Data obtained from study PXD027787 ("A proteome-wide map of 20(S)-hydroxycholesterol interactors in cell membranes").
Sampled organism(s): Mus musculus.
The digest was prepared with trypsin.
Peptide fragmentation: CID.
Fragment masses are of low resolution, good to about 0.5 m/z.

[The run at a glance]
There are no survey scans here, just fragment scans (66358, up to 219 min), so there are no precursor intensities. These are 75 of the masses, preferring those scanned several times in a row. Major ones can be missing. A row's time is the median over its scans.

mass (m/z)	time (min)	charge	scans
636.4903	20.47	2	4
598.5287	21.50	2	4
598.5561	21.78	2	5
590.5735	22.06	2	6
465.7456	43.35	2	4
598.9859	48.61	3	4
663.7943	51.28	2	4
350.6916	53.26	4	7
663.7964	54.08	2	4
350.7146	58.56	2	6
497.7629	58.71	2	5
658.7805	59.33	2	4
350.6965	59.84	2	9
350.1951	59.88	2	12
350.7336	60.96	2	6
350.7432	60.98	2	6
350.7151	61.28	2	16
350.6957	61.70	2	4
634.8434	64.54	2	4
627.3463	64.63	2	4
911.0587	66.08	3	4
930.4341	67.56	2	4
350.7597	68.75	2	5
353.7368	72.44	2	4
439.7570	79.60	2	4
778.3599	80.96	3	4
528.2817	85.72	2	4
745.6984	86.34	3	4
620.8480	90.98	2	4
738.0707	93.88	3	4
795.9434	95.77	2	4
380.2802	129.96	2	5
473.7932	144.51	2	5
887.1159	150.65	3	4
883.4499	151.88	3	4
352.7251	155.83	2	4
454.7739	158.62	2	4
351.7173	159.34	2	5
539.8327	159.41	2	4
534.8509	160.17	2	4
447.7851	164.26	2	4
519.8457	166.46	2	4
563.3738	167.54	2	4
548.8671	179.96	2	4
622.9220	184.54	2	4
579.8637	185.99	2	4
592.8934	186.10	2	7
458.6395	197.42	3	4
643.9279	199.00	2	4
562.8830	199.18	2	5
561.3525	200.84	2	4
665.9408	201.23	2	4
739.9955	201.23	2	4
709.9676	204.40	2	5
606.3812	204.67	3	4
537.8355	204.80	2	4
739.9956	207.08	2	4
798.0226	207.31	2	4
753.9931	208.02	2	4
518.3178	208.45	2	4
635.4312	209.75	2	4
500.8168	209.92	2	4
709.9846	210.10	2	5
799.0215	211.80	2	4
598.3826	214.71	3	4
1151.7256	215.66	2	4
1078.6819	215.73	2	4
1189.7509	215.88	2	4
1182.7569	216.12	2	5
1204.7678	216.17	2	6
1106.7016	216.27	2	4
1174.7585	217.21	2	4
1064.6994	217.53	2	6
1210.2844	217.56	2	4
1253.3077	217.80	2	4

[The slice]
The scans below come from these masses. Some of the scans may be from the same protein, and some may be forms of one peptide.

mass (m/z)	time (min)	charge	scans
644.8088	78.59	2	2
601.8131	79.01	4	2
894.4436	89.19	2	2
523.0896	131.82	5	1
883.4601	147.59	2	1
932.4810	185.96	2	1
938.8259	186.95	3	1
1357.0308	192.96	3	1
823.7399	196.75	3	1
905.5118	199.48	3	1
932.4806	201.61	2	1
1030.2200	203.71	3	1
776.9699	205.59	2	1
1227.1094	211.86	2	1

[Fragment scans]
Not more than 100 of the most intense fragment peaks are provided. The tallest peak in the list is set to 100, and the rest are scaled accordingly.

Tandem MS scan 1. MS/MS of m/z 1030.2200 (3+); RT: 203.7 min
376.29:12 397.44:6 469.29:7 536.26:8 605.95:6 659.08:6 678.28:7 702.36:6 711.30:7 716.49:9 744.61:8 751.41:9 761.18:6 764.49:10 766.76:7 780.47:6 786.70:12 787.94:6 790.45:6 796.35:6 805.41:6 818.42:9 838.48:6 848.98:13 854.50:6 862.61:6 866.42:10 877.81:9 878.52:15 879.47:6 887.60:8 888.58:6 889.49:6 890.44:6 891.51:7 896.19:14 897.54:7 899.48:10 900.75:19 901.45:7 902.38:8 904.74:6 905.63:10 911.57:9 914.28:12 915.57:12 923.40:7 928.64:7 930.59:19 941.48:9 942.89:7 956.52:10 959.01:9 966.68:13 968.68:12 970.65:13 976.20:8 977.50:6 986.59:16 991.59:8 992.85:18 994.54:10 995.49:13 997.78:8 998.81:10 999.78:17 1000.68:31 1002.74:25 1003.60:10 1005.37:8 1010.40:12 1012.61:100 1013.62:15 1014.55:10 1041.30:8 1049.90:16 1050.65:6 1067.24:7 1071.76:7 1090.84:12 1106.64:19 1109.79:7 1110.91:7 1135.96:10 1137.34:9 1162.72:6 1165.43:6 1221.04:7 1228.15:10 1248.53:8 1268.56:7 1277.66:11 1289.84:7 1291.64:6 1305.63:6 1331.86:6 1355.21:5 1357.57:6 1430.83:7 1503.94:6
Assignment: [+229.1629]-IATLDM[+15.9949]PSDQIAANLQAVINEVC[+57.0215]K[+229.1629]
Match probability: 0.90
Peaks accounted for: 376.29 y1+, 536.26 y2+, 751.41 b12++, 764.49 y4+, 878.52 y5+, 879.47 y5+ iso1, 900.75 b15++, 991.59 y6+, 1049.90 b18++, 1090.84 y7+, 1277.66 b22++, 1289.84 y9+, 1430.83 b11+

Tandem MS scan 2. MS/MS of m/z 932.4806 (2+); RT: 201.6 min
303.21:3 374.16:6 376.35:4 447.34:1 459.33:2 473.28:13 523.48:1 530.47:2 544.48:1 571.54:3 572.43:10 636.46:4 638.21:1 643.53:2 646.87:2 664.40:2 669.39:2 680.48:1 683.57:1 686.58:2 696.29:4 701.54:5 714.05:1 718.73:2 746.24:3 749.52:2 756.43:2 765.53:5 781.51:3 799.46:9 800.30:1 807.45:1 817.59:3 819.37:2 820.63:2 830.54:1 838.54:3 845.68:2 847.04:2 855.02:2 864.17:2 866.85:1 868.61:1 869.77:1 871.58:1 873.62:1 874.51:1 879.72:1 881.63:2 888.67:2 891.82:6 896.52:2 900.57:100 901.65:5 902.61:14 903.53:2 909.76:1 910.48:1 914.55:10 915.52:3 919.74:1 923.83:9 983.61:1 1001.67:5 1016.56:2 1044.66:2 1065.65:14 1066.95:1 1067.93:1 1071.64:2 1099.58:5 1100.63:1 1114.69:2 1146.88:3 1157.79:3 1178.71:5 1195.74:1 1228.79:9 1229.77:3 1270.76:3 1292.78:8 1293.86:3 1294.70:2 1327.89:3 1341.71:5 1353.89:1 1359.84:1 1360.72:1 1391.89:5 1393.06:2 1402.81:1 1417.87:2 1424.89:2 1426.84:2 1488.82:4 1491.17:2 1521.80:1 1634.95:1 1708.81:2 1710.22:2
Assignment: [+42.0106]-MEAVVNLYHELM[+15.9949]K[+229.1629]
Match probability: 0.99
Peaks accounted for: 303.21 b2+, 374.16 b3+, 376.35 y1+, 473.28 b4+, 572.43 b5+, 636.46 y3+, 646.87 y8++, 765.53 y4+, 799.46 b7+, 800.30 b7+ iso1, 902.61 y5+, 903.53 y5+ iso1, 923.83 precursor-H2O++, 1065.65 y6+, 1099.58 b9+, 1100.63 b9+ iso1, 1178.71 y7+, 1228.79 b10+, 1229.77 b10+ iso1, 1292.78 y8+, 1293.86 y8+ iso1, 1341.71 b11+, 1391.89 y9+, 1393.06 y9+ iso1, 1488.82 b12+

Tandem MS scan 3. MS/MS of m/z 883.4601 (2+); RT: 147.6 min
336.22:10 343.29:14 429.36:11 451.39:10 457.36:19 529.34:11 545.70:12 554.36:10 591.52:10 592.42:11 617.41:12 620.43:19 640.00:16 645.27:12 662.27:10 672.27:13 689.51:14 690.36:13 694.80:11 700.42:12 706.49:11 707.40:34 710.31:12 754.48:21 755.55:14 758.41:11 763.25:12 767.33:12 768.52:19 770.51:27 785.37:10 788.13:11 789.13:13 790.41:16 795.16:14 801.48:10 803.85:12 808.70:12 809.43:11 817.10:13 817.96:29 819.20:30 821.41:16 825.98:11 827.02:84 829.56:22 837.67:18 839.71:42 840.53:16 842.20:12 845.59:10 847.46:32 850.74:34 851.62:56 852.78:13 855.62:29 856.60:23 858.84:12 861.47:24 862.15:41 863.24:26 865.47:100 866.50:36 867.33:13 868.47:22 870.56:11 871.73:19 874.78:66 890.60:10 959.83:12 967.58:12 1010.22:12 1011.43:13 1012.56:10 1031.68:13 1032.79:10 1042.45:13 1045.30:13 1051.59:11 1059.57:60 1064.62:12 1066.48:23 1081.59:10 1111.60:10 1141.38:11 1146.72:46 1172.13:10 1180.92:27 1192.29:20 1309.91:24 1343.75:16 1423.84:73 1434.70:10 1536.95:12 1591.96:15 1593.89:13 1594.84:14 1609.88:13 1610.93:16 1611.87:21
Assignment: [+229.1629]-INYSPYVNYFTR
Match probability: 0.99
Peaks accounted for: 343.29 b1+, 429.36 a2+, 457.36 b2+, 592.42 a3+, 620.43 b3+, 689.51 b4-H2O+, 700.42 y5+, 707.40 b4+, 874.78 precursor-H2O++, 967.58 b6+, 1059.57 y8+, 1146.72 y9+, 1180.92 b8+, 1309.91 y10+, 1343.75 b9+, 1423.84 y11+, 1591.96 b11+

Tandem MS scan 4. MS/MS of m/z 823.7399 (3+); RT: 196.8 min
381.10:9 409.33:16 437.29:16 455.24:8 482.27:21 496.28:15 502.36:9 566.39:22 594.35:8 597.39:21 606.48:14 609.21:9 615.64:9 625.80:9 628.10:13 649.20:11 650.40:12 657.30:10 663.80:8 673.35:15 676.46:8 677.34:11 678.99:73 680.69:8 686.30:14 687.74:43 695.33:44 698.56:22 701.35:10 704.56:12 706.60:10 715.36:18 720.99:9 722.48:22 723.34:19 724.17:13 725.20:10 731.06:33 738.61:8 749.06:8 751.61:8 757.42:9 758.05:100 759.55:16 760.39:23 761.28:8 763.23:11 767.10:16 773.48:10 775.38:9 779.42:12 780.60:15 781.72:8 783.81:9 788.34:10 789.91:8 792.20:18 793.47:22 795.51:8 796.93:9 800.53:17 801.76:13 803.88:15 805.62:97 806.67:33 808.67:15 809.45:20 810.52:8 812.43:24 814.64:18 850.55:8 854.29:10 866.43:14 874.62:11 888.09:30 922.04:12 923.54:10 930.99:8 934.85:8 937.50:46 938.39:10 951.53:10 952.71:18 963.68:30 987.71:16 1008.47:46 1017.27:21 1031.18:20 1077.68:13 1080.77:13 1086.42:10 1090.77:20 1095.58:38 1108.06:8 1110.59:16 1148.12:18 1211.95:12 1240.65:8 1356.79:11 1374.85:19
Assignment: [+229.1629]-LATTALYFTYSALEEEM[+15.9949]DR
Match probability: 0.99
Peaks accounted for: 437.29 y3+, 566.39 y4+, 606.48 b9++, 677.34 y5-H2O+, 678.99 b10-H2O++, 687.74 b10++, 695.33 y5+, 758.05 b12-H2O++, 767.10 b12++, 800.53 b6+, 888.09 b14++, 937.50 y7+, 938.39 y7+ iso1, 952.71 b15++, 963.68 b7+, 1008.47 y8+, 1017.27 b16++, 1090.77 b17++, 1095.58 y9+, 1148.12 b18++, 1240.65 y10-H2O+, 1356.79 b10-H2O+, 1374.85 b10+

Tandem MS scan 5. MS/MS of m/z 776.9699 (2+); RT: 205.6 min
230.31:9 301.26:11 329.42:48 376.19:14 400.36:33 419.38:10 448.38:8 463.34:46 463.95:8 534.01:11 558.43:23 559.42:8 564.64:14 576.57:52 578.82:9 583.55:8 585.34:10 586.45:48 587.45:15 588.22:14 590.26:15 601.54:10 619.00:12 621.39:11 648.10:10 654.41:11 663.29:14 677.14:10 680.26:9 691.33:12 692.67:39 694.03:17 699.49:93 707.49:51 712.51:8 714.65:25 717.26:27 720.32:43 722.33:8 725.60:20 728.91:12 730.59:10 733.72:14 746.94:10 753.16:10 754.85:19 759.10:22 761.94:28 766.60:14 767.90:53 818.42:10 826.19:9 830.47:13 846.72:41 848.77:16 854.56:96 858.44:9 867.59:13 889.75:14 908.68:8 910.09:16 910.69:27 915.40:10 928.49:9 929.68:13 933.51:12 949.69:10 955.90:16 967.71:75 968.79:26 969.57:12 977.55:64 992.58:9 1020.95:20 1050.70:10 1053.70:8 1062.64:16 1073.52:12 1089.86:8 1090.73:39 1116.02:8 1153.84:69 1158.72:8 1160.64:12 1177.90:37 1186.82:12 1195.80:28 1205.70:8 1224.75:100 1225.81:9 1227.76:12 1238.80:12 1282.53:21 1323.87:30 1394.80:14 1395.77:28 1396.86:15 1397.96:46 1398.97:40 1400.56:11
Assignment: [+229.1629]-VAWLFMLSK[+229.1629]
Match probability: 0.99
Peaks accounted for: 301.26 a1+, 329.42 b1+, 400.36 b2+, 463.34 y2+, 558.43 a3+ or y3-H2O+, 576.57 y3+, 586.45 b3+, 587.45 b3+ iso1, 699.49 b4+, 707.49 y4+, 767.90 precursor-H2O++, 846.72 b5+, 854.56 y5+, 949.69 y6-H2O+ or a6+, 967.71 y6+, 968.79 y6+ iso1, 977.55 b6+, 1090.73 b7+, 1153.84 y7+, 1177.90 b8+, 1224.75 y8+, 1225.81 y8+ iso1

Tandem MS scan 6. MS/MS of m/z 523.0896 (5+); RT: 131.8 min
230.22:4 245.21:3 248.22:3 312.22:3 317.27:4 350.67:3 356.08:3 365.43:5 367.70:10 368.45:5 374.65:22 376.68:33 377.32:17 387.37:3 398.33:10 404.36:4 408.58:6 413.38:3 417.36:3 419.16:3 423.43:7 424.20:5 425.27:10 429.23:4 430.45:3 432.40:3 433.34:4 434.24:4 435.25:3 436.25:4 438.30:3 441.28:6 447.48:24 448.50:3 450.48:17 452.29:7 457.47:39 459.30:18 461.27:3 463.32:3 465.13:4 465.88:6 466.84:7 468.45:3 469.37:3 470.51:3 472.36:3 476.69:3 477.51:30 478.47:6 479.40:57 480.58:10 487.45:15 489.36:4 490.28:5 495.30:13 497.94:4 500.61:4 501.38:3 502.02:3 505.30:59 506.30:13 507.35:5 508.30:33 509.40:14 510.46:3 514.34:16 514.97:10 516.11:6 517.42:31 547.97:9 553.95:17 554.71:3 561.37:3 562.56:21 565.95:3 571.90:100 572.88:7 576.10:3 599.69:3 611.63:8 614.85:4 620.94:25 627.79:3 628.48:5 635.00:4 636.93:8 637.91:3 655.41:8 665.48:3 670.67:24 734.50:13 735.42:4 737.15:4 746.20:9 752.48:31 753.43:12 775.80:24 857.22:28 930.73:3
Assignment: [+229.1629]-NK[+229.1629]DHPAFAPLYFPTELHR
Match probability: 0.99
Peaks accounted for: 312.22 y2+, 376.68 y6++, 425.27 y3+, 450.48 y7++, 477.51 b4++, 517.42 b10+++, 553.95 y14+++, 571.90 b11+++, 620.94 b12+++, 636.93 y10++, 655.41 y5+, 670.67 b8++, 746.20 y12++, 752.48 y6+, 753.43 y6+ iso1, 775.80 b10++, 857.22 b11++

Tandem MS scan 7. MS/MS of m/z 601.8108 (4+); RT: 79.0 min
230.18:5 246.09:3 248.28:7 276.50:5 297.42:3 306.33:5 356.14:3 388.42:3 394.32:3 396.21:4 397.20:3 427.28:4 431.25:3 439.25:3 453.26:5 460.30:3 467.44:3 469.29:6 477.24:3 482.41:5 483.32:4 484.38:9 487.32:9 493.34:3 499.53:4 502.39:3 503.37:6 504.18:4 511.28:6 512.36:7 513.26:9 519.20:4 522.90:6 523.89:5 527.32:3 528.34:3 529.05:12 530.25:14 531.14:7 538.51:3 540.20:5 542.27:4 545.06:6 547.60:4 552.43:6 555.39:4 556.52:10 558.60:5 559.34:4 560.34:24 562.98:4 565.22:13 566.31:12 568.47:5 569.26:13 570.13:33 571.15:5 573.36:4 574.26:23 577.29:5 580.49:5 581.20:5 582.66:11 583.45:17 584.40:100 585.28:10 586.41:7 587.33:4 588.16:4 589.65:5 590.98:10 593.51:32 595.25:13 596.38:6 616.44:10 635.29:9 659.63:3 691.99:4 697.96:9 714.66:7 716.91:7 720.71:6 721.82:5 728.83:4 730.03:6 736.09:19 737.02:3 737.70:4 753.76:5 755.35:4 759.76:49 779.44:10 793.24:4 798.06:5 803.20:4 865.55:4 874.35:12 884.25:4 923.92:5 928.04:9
Assignment: unassigned

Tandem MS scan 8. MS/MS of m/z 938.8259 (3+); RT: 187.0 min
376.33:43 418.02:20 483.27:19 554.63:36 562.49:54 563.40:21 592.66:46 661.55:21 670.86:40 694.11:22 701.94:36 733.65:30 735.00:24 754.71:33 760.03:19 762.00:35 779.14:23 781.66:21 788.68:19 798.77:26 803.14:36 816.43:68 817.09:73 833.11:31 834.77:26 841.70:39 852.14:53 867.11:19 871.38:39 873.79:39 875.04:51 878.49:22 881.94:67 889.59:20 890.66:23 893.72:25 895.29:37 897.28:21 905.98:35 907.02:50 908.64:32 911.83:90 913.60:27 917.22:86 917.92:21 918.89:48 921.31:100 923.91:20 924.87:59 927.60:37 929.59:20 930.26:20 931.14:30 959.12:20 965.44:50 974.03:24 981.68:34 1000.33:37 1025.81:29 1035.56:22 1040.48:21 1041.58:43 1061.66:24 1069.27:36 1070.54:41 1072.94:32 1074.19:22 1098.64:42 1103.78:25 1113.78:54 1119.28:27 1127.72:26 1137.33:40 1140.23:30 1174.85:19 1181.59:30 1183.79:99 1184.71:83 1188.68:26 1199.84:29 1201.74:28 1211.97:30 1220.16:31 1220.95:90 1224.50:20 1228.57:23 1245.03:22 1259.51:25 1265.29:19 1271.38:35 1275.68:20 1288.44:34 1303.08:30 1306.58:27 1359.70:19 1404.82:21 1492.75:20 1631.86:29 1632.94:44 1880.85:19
Assignment: [+229.1629]-FM[+15.9949]VQTIFAPPNISDM[+15.9949]EAVWK[+229.1629]
Match probability: 0.90
Peaks accounted for: 376.33 y1+, 562.49 y2+, 563.40 y2+ iso1, 661.55 y3+, 803.14 b12++, 816.43 y12++, 852.14 y13++, 895.29 b14-H2O++, 965.44 b6+, 1183.79 b8+, 1184.71 b8+ iso1, 1359.70 b10-H2O+, 1631.86 y12+

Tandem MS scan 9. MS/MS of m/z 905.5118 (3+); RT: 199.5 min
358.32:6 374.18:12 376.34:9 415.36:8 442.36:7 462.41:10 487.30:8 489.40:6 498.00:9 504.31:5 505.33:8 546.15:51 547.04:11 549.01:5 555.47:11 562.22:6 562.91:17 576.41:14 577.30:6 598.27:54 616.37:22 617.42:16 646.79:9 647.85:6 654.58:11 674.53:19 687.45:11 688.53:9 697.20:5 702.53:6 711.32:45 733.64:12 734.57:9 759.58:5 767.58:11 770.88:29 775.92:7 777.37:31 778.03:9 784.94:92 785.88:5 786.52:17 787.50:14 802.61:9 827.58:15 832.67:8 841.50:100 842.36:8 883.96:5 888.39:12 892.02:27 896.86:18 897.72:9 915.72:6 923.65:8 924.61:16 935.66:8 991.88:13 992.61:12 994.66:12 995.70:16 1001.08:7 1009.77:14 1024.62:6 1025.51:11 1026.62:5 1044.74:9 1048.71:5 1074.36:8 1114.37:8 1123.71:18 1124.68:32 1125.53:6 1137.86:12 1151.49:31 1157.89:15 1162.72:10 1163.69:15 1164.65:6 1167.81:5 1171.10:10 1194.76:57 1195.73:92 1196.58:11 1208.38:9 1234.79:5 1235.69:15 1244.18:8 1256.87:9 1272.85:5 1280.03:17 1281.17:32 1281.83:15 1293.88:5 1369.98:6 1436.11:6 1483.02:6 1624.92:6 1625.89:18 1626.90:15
Assignment: unknown

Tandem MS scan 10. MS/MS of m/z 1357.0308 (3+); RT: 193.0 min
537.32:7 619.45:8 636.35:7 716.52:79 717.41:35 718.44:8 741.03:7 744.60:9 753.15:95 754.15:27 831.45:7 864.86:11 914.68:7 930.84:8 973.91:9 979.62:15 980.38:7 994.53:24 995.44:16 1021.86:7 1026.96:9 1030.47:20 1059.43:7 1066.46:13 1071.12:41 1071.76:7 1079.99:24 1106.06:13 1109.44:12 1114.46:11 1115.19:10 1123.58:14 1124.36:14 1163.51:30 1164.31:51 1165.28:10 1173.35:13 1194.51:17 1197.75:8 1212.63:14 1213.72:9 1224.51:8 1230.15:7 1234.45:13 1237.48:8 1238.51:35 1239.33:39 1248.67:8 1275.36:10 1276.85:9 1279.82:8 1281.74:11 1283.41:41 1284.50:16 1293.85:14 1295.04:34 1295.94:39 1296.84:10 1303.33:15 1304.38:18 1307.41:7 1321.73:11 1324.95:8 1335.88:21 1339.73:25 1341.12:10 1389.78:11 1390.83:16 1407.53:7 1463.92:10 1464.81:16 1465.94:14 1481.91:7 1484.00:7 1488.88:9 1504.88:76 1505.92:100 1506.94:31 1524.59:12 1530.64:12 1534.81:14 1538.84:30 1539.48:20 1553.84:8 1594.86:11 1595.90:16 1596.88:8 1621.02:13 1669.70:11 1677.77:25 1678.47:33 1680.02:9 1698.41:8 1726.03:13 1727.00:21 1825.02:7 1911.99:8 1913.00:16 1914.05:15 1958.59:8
Assignment: [+229.1629]-YC[+57.0215]VRPNSGIIDPGSIVTVSVMLQPFDYDPNEK[+229.1629]
Match probability: 0.99
Peaks accounted for: 619.45 y3+, 716.52 y4+, 717.41 y4+ iso1, 753.15 b11++, 831.45 y5+, 979.62 b16++, 994.53 y6+, 995.44 y6+ iso1, 1030.47 b17++, 1079.99 b18++, 1106.06 y17++, 1109.44 y7+, 1123.58 b19++, 1163.51 b8+, 1238.51 b21++, 1276.85 b9+, 1283.41 y21++, 1295.04 b22++, 1341.12 y22++, 1389.78 b10+, 1407.53 b24++, 1464.81 y10-NH3+, 1465.94 y10-NH3+ iso1, 1481.91 y10+, 1504.88 b11+, 1594.86 y11+, 1677.77 b28++, 1726.03 y12+ or b29++, 1825.02 y13+, 1911.99 y14+

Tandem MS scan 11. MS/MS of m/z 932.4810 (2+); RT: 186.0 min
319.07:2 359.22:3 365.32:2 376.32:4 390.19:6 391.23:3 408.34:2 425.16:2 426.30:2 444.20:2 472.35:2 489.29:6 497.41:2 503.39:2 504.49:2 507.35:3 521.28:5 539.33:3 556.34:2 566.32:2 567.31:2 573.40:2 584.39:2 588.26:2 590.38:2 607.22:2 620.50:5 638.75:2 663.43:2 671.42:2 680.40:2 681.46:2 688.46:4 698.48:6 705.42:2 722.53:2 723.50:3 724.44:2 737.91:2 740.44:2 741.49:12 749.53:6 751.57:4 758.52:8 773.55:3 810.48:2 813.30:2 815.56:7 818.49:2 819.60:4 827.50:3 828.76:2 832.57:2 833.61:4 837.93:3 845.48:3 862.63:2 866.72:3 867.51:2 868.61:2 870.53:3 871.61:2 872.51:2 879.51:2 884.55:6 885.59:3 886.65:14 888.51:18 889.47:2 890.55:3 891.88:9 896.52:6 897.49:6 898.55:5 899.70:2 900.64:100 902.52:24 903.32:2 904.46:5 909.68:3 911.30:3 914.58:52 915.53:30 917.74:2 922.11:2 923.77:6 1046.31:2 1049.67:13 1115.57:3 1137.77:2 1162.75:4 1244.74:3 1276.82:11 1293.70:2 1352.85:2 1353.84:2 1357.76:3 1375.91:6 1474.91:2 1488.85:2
Assignment: [+42.0106]-M[+15.9949]EAVVNLYHELMK[+229.1629]
Match probability: 0.99
Peaks accounted for: 376.32 y1+, 390.19 b3+, 489.29 b4+, 507.35 y2+, 620.50 y3+, 688.46 y9++, 749.53 y4+, 773.55 y11++, 815.56 b7+, 868.61 y5-H2O+, 886.65 y5+, 1049.67 y6+, 1115.57 b9+, 1162.75 y7+, 1244.74 b10+, 1276.82 y8+, 1357.76 b11+, 1375.91 y9+, 1488.85 b12+

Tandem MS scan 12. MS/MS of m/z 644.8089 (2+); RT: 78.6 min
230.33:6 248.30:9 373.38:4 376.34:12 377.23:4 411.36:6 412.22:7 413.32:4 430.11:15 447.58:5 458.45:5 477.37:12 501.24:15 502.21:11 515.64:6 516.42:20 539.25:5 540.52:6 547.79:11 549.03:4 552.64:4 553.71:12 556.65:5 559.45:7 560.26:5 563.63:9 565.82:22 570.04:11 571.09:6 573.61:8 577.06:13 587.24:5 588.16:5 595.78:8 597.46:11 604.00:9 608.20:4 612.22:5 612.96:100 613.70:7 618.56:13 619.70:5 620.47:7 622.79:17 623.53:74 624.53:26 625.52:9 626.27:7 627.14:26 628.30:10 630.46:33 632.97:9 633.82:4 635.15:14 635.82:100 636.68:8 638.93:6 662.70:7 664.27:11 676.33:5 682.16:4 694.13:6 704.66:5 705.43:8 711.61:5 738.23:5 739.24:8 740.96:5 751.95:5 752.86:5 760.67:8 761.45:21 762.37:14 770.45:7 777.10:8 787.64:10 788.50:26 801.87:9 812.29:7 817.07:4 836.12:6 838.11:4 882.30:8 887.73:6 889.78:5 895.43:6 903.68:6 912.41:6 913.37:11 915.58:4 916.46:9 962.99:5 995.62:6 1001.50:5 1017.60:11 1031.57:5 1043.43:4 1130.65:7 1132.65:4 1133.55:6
Assignment: unassigned

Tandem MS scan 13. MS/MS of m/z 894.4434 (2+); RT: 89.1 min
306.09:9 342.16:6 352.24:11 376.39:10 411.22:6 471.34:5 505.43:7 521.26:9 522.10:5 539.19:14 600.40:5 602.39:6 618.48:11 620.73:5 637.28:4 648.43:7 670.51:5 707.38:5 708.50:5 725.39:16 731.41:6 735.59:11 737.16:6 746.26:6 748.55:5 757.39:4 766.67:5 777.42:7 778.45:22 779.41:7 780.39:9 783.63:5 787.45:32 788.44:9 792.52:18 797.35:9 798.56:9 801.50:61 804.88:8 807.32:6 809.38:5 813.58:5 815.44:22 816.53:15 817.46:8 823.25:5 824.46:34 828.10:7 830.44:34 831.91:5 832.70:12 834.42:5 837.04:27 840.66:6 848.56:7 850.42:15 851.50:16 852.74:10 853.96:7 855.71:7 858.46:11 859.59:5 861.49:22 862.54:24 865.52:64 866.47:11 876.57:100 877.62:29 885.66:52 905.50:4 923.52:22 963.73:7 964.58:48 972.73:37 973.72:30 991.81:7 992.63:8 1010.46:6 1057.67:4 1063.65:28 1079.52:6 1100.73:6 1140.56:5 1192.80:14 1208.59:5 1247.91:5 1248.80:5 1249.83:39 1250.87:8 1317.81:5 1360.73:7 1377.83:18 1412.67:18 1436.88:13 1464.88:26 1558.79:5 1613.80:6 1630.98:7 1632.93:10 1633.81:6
Assignment: DAHSQGEVVSC[+57.0215]LEK[+229.1629]
Match probability: 0.99
Peaks accounted for: 306.09 b3-H2O+, 376.39 y1+, 411.22 b4+, 505.43 y2+, 521.26 b5-H2O+, 539.19 b5+, 600.40 y3-H2O+, 618.48 y3+, 707.38 b7-H2O+, 725.39 b7+, 778.45 y4+, 779.41 y4+ iso1, 792.52 y12-H2O++, 801.50 y12++, 807.32 b8-NH3+, 824.46 b8+, 837.04 y13++, 848.56 y5-NH3+, 865.52 y5+, 866.47 y5+ iso1, 885.66 precursor-H2O++, 905.50 b9-H2O+, 923.52 b9+, 964.58 y6+, 992.63 b10-H2O+, 1010.46 b10+, 1063.65 y7+, 1192.80 y8+, 1249.83 y9+, 1250.87 y9+ iso1, 1360.73 y10-NH3+, 1377.83 y10+, 1412.67 b13+, 1464.88 y11+

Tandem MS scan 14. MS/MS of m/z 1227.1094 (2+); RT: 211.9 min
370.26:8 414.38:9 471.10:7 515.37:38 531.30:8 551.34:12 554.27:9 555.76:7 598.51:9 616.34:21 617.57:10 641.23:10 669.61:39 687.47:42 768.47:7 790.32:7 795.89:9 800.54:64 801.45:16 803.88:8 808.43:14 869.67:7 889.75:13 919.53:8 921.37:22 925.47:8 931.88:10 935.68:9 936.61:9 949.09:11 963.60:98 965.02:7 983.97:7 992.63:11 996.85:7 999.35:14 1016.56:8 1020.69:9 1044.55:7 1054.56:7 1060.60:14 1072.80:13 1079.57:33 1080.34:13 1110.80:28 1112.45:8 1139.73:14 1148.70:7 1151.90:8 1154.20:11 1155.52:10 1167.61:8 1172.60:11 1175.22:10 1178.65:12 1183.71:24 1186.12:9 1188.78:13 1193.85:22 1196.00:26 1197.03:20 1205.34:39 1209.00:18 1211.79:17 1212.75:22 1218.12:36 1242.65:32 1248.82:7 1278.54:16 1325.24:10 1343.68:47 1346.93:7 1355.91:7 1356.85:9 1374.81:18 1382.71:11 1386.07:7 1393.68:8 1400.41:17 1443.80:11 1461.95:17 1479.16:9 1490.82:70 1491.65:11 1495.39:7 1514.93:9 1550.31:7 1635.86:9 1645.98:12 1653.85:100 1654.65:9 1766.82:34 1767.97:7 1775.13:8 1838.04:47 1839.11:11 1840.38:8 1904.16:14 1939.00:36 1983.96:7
Relative to scan 4, this peptide measures about 15.99 Da lighter. Recurring here: that scan's b6+, b7+ and b10+. Moved by the same mass: scan 4's y7+ to 921.37, y8+ to 992.63, y9+ to 1079.57.
Assignment: [+229.1629]-LATTALYFTYSALEEEMDR
Match probability: 0.99
Peaks accounted for: 414.38 b2+, 515.37 b3+, 598.51 b4-H2O+, 616.34 b4+, 669.61 b5-H2O+, 687.47 b5+, 790.32 y6-H2O+, 800.54 b6+, 801.45 b6+ iso1, 808.43 y6+, 919.53 y15++, 921.37 y7+, 935.68 a7+, 963.60 b7+, 992.63 y8+, 1020.69 y17++, 1079.57 y9+, 1110.80 b8+, 1193.85 b9-H2O+, 1211.79 b9+, 1218.12 precursor-H2O++, 1242.65 y10+, 1343.68 y11+, 1346.93 a10+, 1356.85 b10-H2O+, 1374.81 b10+, 1443.80 b11-H2O+, 1461.95 b11+, 1490.82 y12+, 1491.65 y12+ iso1, 1514.93 b12-H2O+, 1635.86 y13-H2O+, 1645.98 b13+, 1653.85 y13+, 1654.65 y13+ iso1, 1766.82 y14+, 1767.97 y14+ iso1, 1775.13 b14+, 1838.04 y15+, 1839.11 y15+ iso1, 1904.16 b15+, 1939.00 y16+

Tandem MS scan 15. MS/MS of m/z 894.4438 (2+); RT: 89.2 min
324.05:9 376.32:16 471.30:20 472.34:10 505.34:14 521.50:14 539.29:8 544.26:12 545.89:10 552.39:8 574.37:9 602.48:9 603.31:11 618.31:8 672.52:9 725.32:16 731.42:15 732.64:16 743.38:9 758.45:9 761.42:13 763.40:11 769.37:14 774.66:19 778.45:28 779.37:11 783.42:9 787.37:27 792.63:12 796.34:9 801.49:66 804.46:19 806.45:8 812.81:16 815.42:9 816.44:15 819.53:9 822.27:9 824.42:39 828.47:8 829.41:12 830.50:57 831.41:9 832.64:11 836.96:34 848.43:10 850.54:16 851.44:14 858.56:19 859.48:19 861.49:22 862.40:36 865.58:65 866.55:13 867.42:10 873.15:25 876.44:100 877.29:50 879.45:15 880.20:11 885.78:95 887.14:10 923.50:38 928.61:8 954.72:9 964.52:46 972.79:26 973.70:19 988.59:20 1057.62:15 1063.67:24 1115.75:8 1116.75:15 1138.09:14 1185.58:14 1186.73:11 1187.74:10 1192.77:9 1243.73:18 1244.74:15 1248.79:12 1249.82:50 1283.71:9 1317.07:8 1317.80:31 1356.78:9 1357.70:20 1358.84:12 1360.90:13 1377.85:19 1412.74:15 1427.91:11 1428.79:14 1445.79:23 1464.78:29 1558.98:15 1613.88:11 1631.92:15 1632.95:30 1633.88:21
The same precursor as scan 13 and at about the same time. Recurring here: scan 13's y6+, y7+, y8+, y9+, y10+, y11+, y12++ and y13++.
Assignment: DAHSQGEVVSC[+57.0215]LEK[+229.1629]
Match probability: 0.99
Peaks accounted for: 324.05 b3+, 376.32 y1+, 505.34 y2+, 539.29 b5+, 725.32 b7+, 778.45 y4+, 779.37 y4+ iso1, 801.49 y12++, 806.45 b8-H2O+, 824.42 b8+, 836.96 y13++, 865.58 y5+, 866.55 y5+ iso1, 885.78 precursor-H2O++, 923.50 b9+, 964.52 y6+, 1063.67 y7+, 1192.77 y8+, 1249.82 y9+, 1283.71 b12+, 1377.85 y10+, 1412.74 b13+, 1464.78 y11+

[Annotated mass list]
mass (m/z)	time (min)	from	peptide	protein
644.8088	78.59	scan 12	unlabelled	-
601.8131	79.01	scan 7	unlabelled	-
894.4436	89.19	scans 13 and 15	DAHSQGEVVSC[+57.0215]LEK[+229.1629]	Glg1
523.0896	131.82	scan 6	[+229.1629]-NK[+229.1629]DHPAFAPLYFPTELHR	Hmox2
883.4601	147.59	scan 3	[+229.1629]-INYSPYVNYFTR	Dpy19l4
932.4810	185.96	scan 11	[+42.0106]-M[+15.9949]EAVVNLYHELMK[+229.1629]	Elovl1
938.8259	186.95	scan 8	[+229.1629]-FM[+15.9949]VQTIFAPPNISDM[+15.9949]EAVWK[+229.1629]	Vapa
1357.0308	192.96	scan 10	[+229.1629]-YC[+57.0215]VRPNSGIIDPGSIVTVSVMLQPFDYDPNEK[+229.1629]	Vapa
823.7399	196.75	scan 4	[+229.1629]-LATTALYFTYSALEEEM[+15.9949]DR	Hmox2
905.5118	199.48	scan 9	unlabelled	-
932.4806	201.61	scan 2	[+42.0106]-MEAVVNLYHELM[+15.9949]K[+229.1629]	Elovl1
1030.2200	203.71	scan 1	[+229.1629]-IATLDM[+15.9949]PSDQIAANLQAVINEVC[+57.0215]K[+229.1629]	Mrpl1
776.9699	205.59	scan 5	[+229.1629]-VAWLFMLSK[+229.1629]	Elovl1
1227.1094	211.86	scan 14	[+229.1629]-LATTALYFTYSALEEEMDR	Hmox2

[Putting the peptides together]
- Scans 2, 5 and 11: 2 peptides of Very long chain fatty acid elongase 1 (Elovl1, Q9JLJ5). These scans cover residues 1-13 and 110-118 of its 279 residues.
- Scans 4, 6 and 14: 2 peptides of Heme oxygenase 2 (Hmox2, O70252). These scans cover residues 68-104 of its 315 residues.
- Scans 8 and 10: 2 peptides of Vesicle-associated membrane protein-associated protein A (Vapa, Q9WV55). These scans cover residues 59-90 and 95-114 of its 249 residues.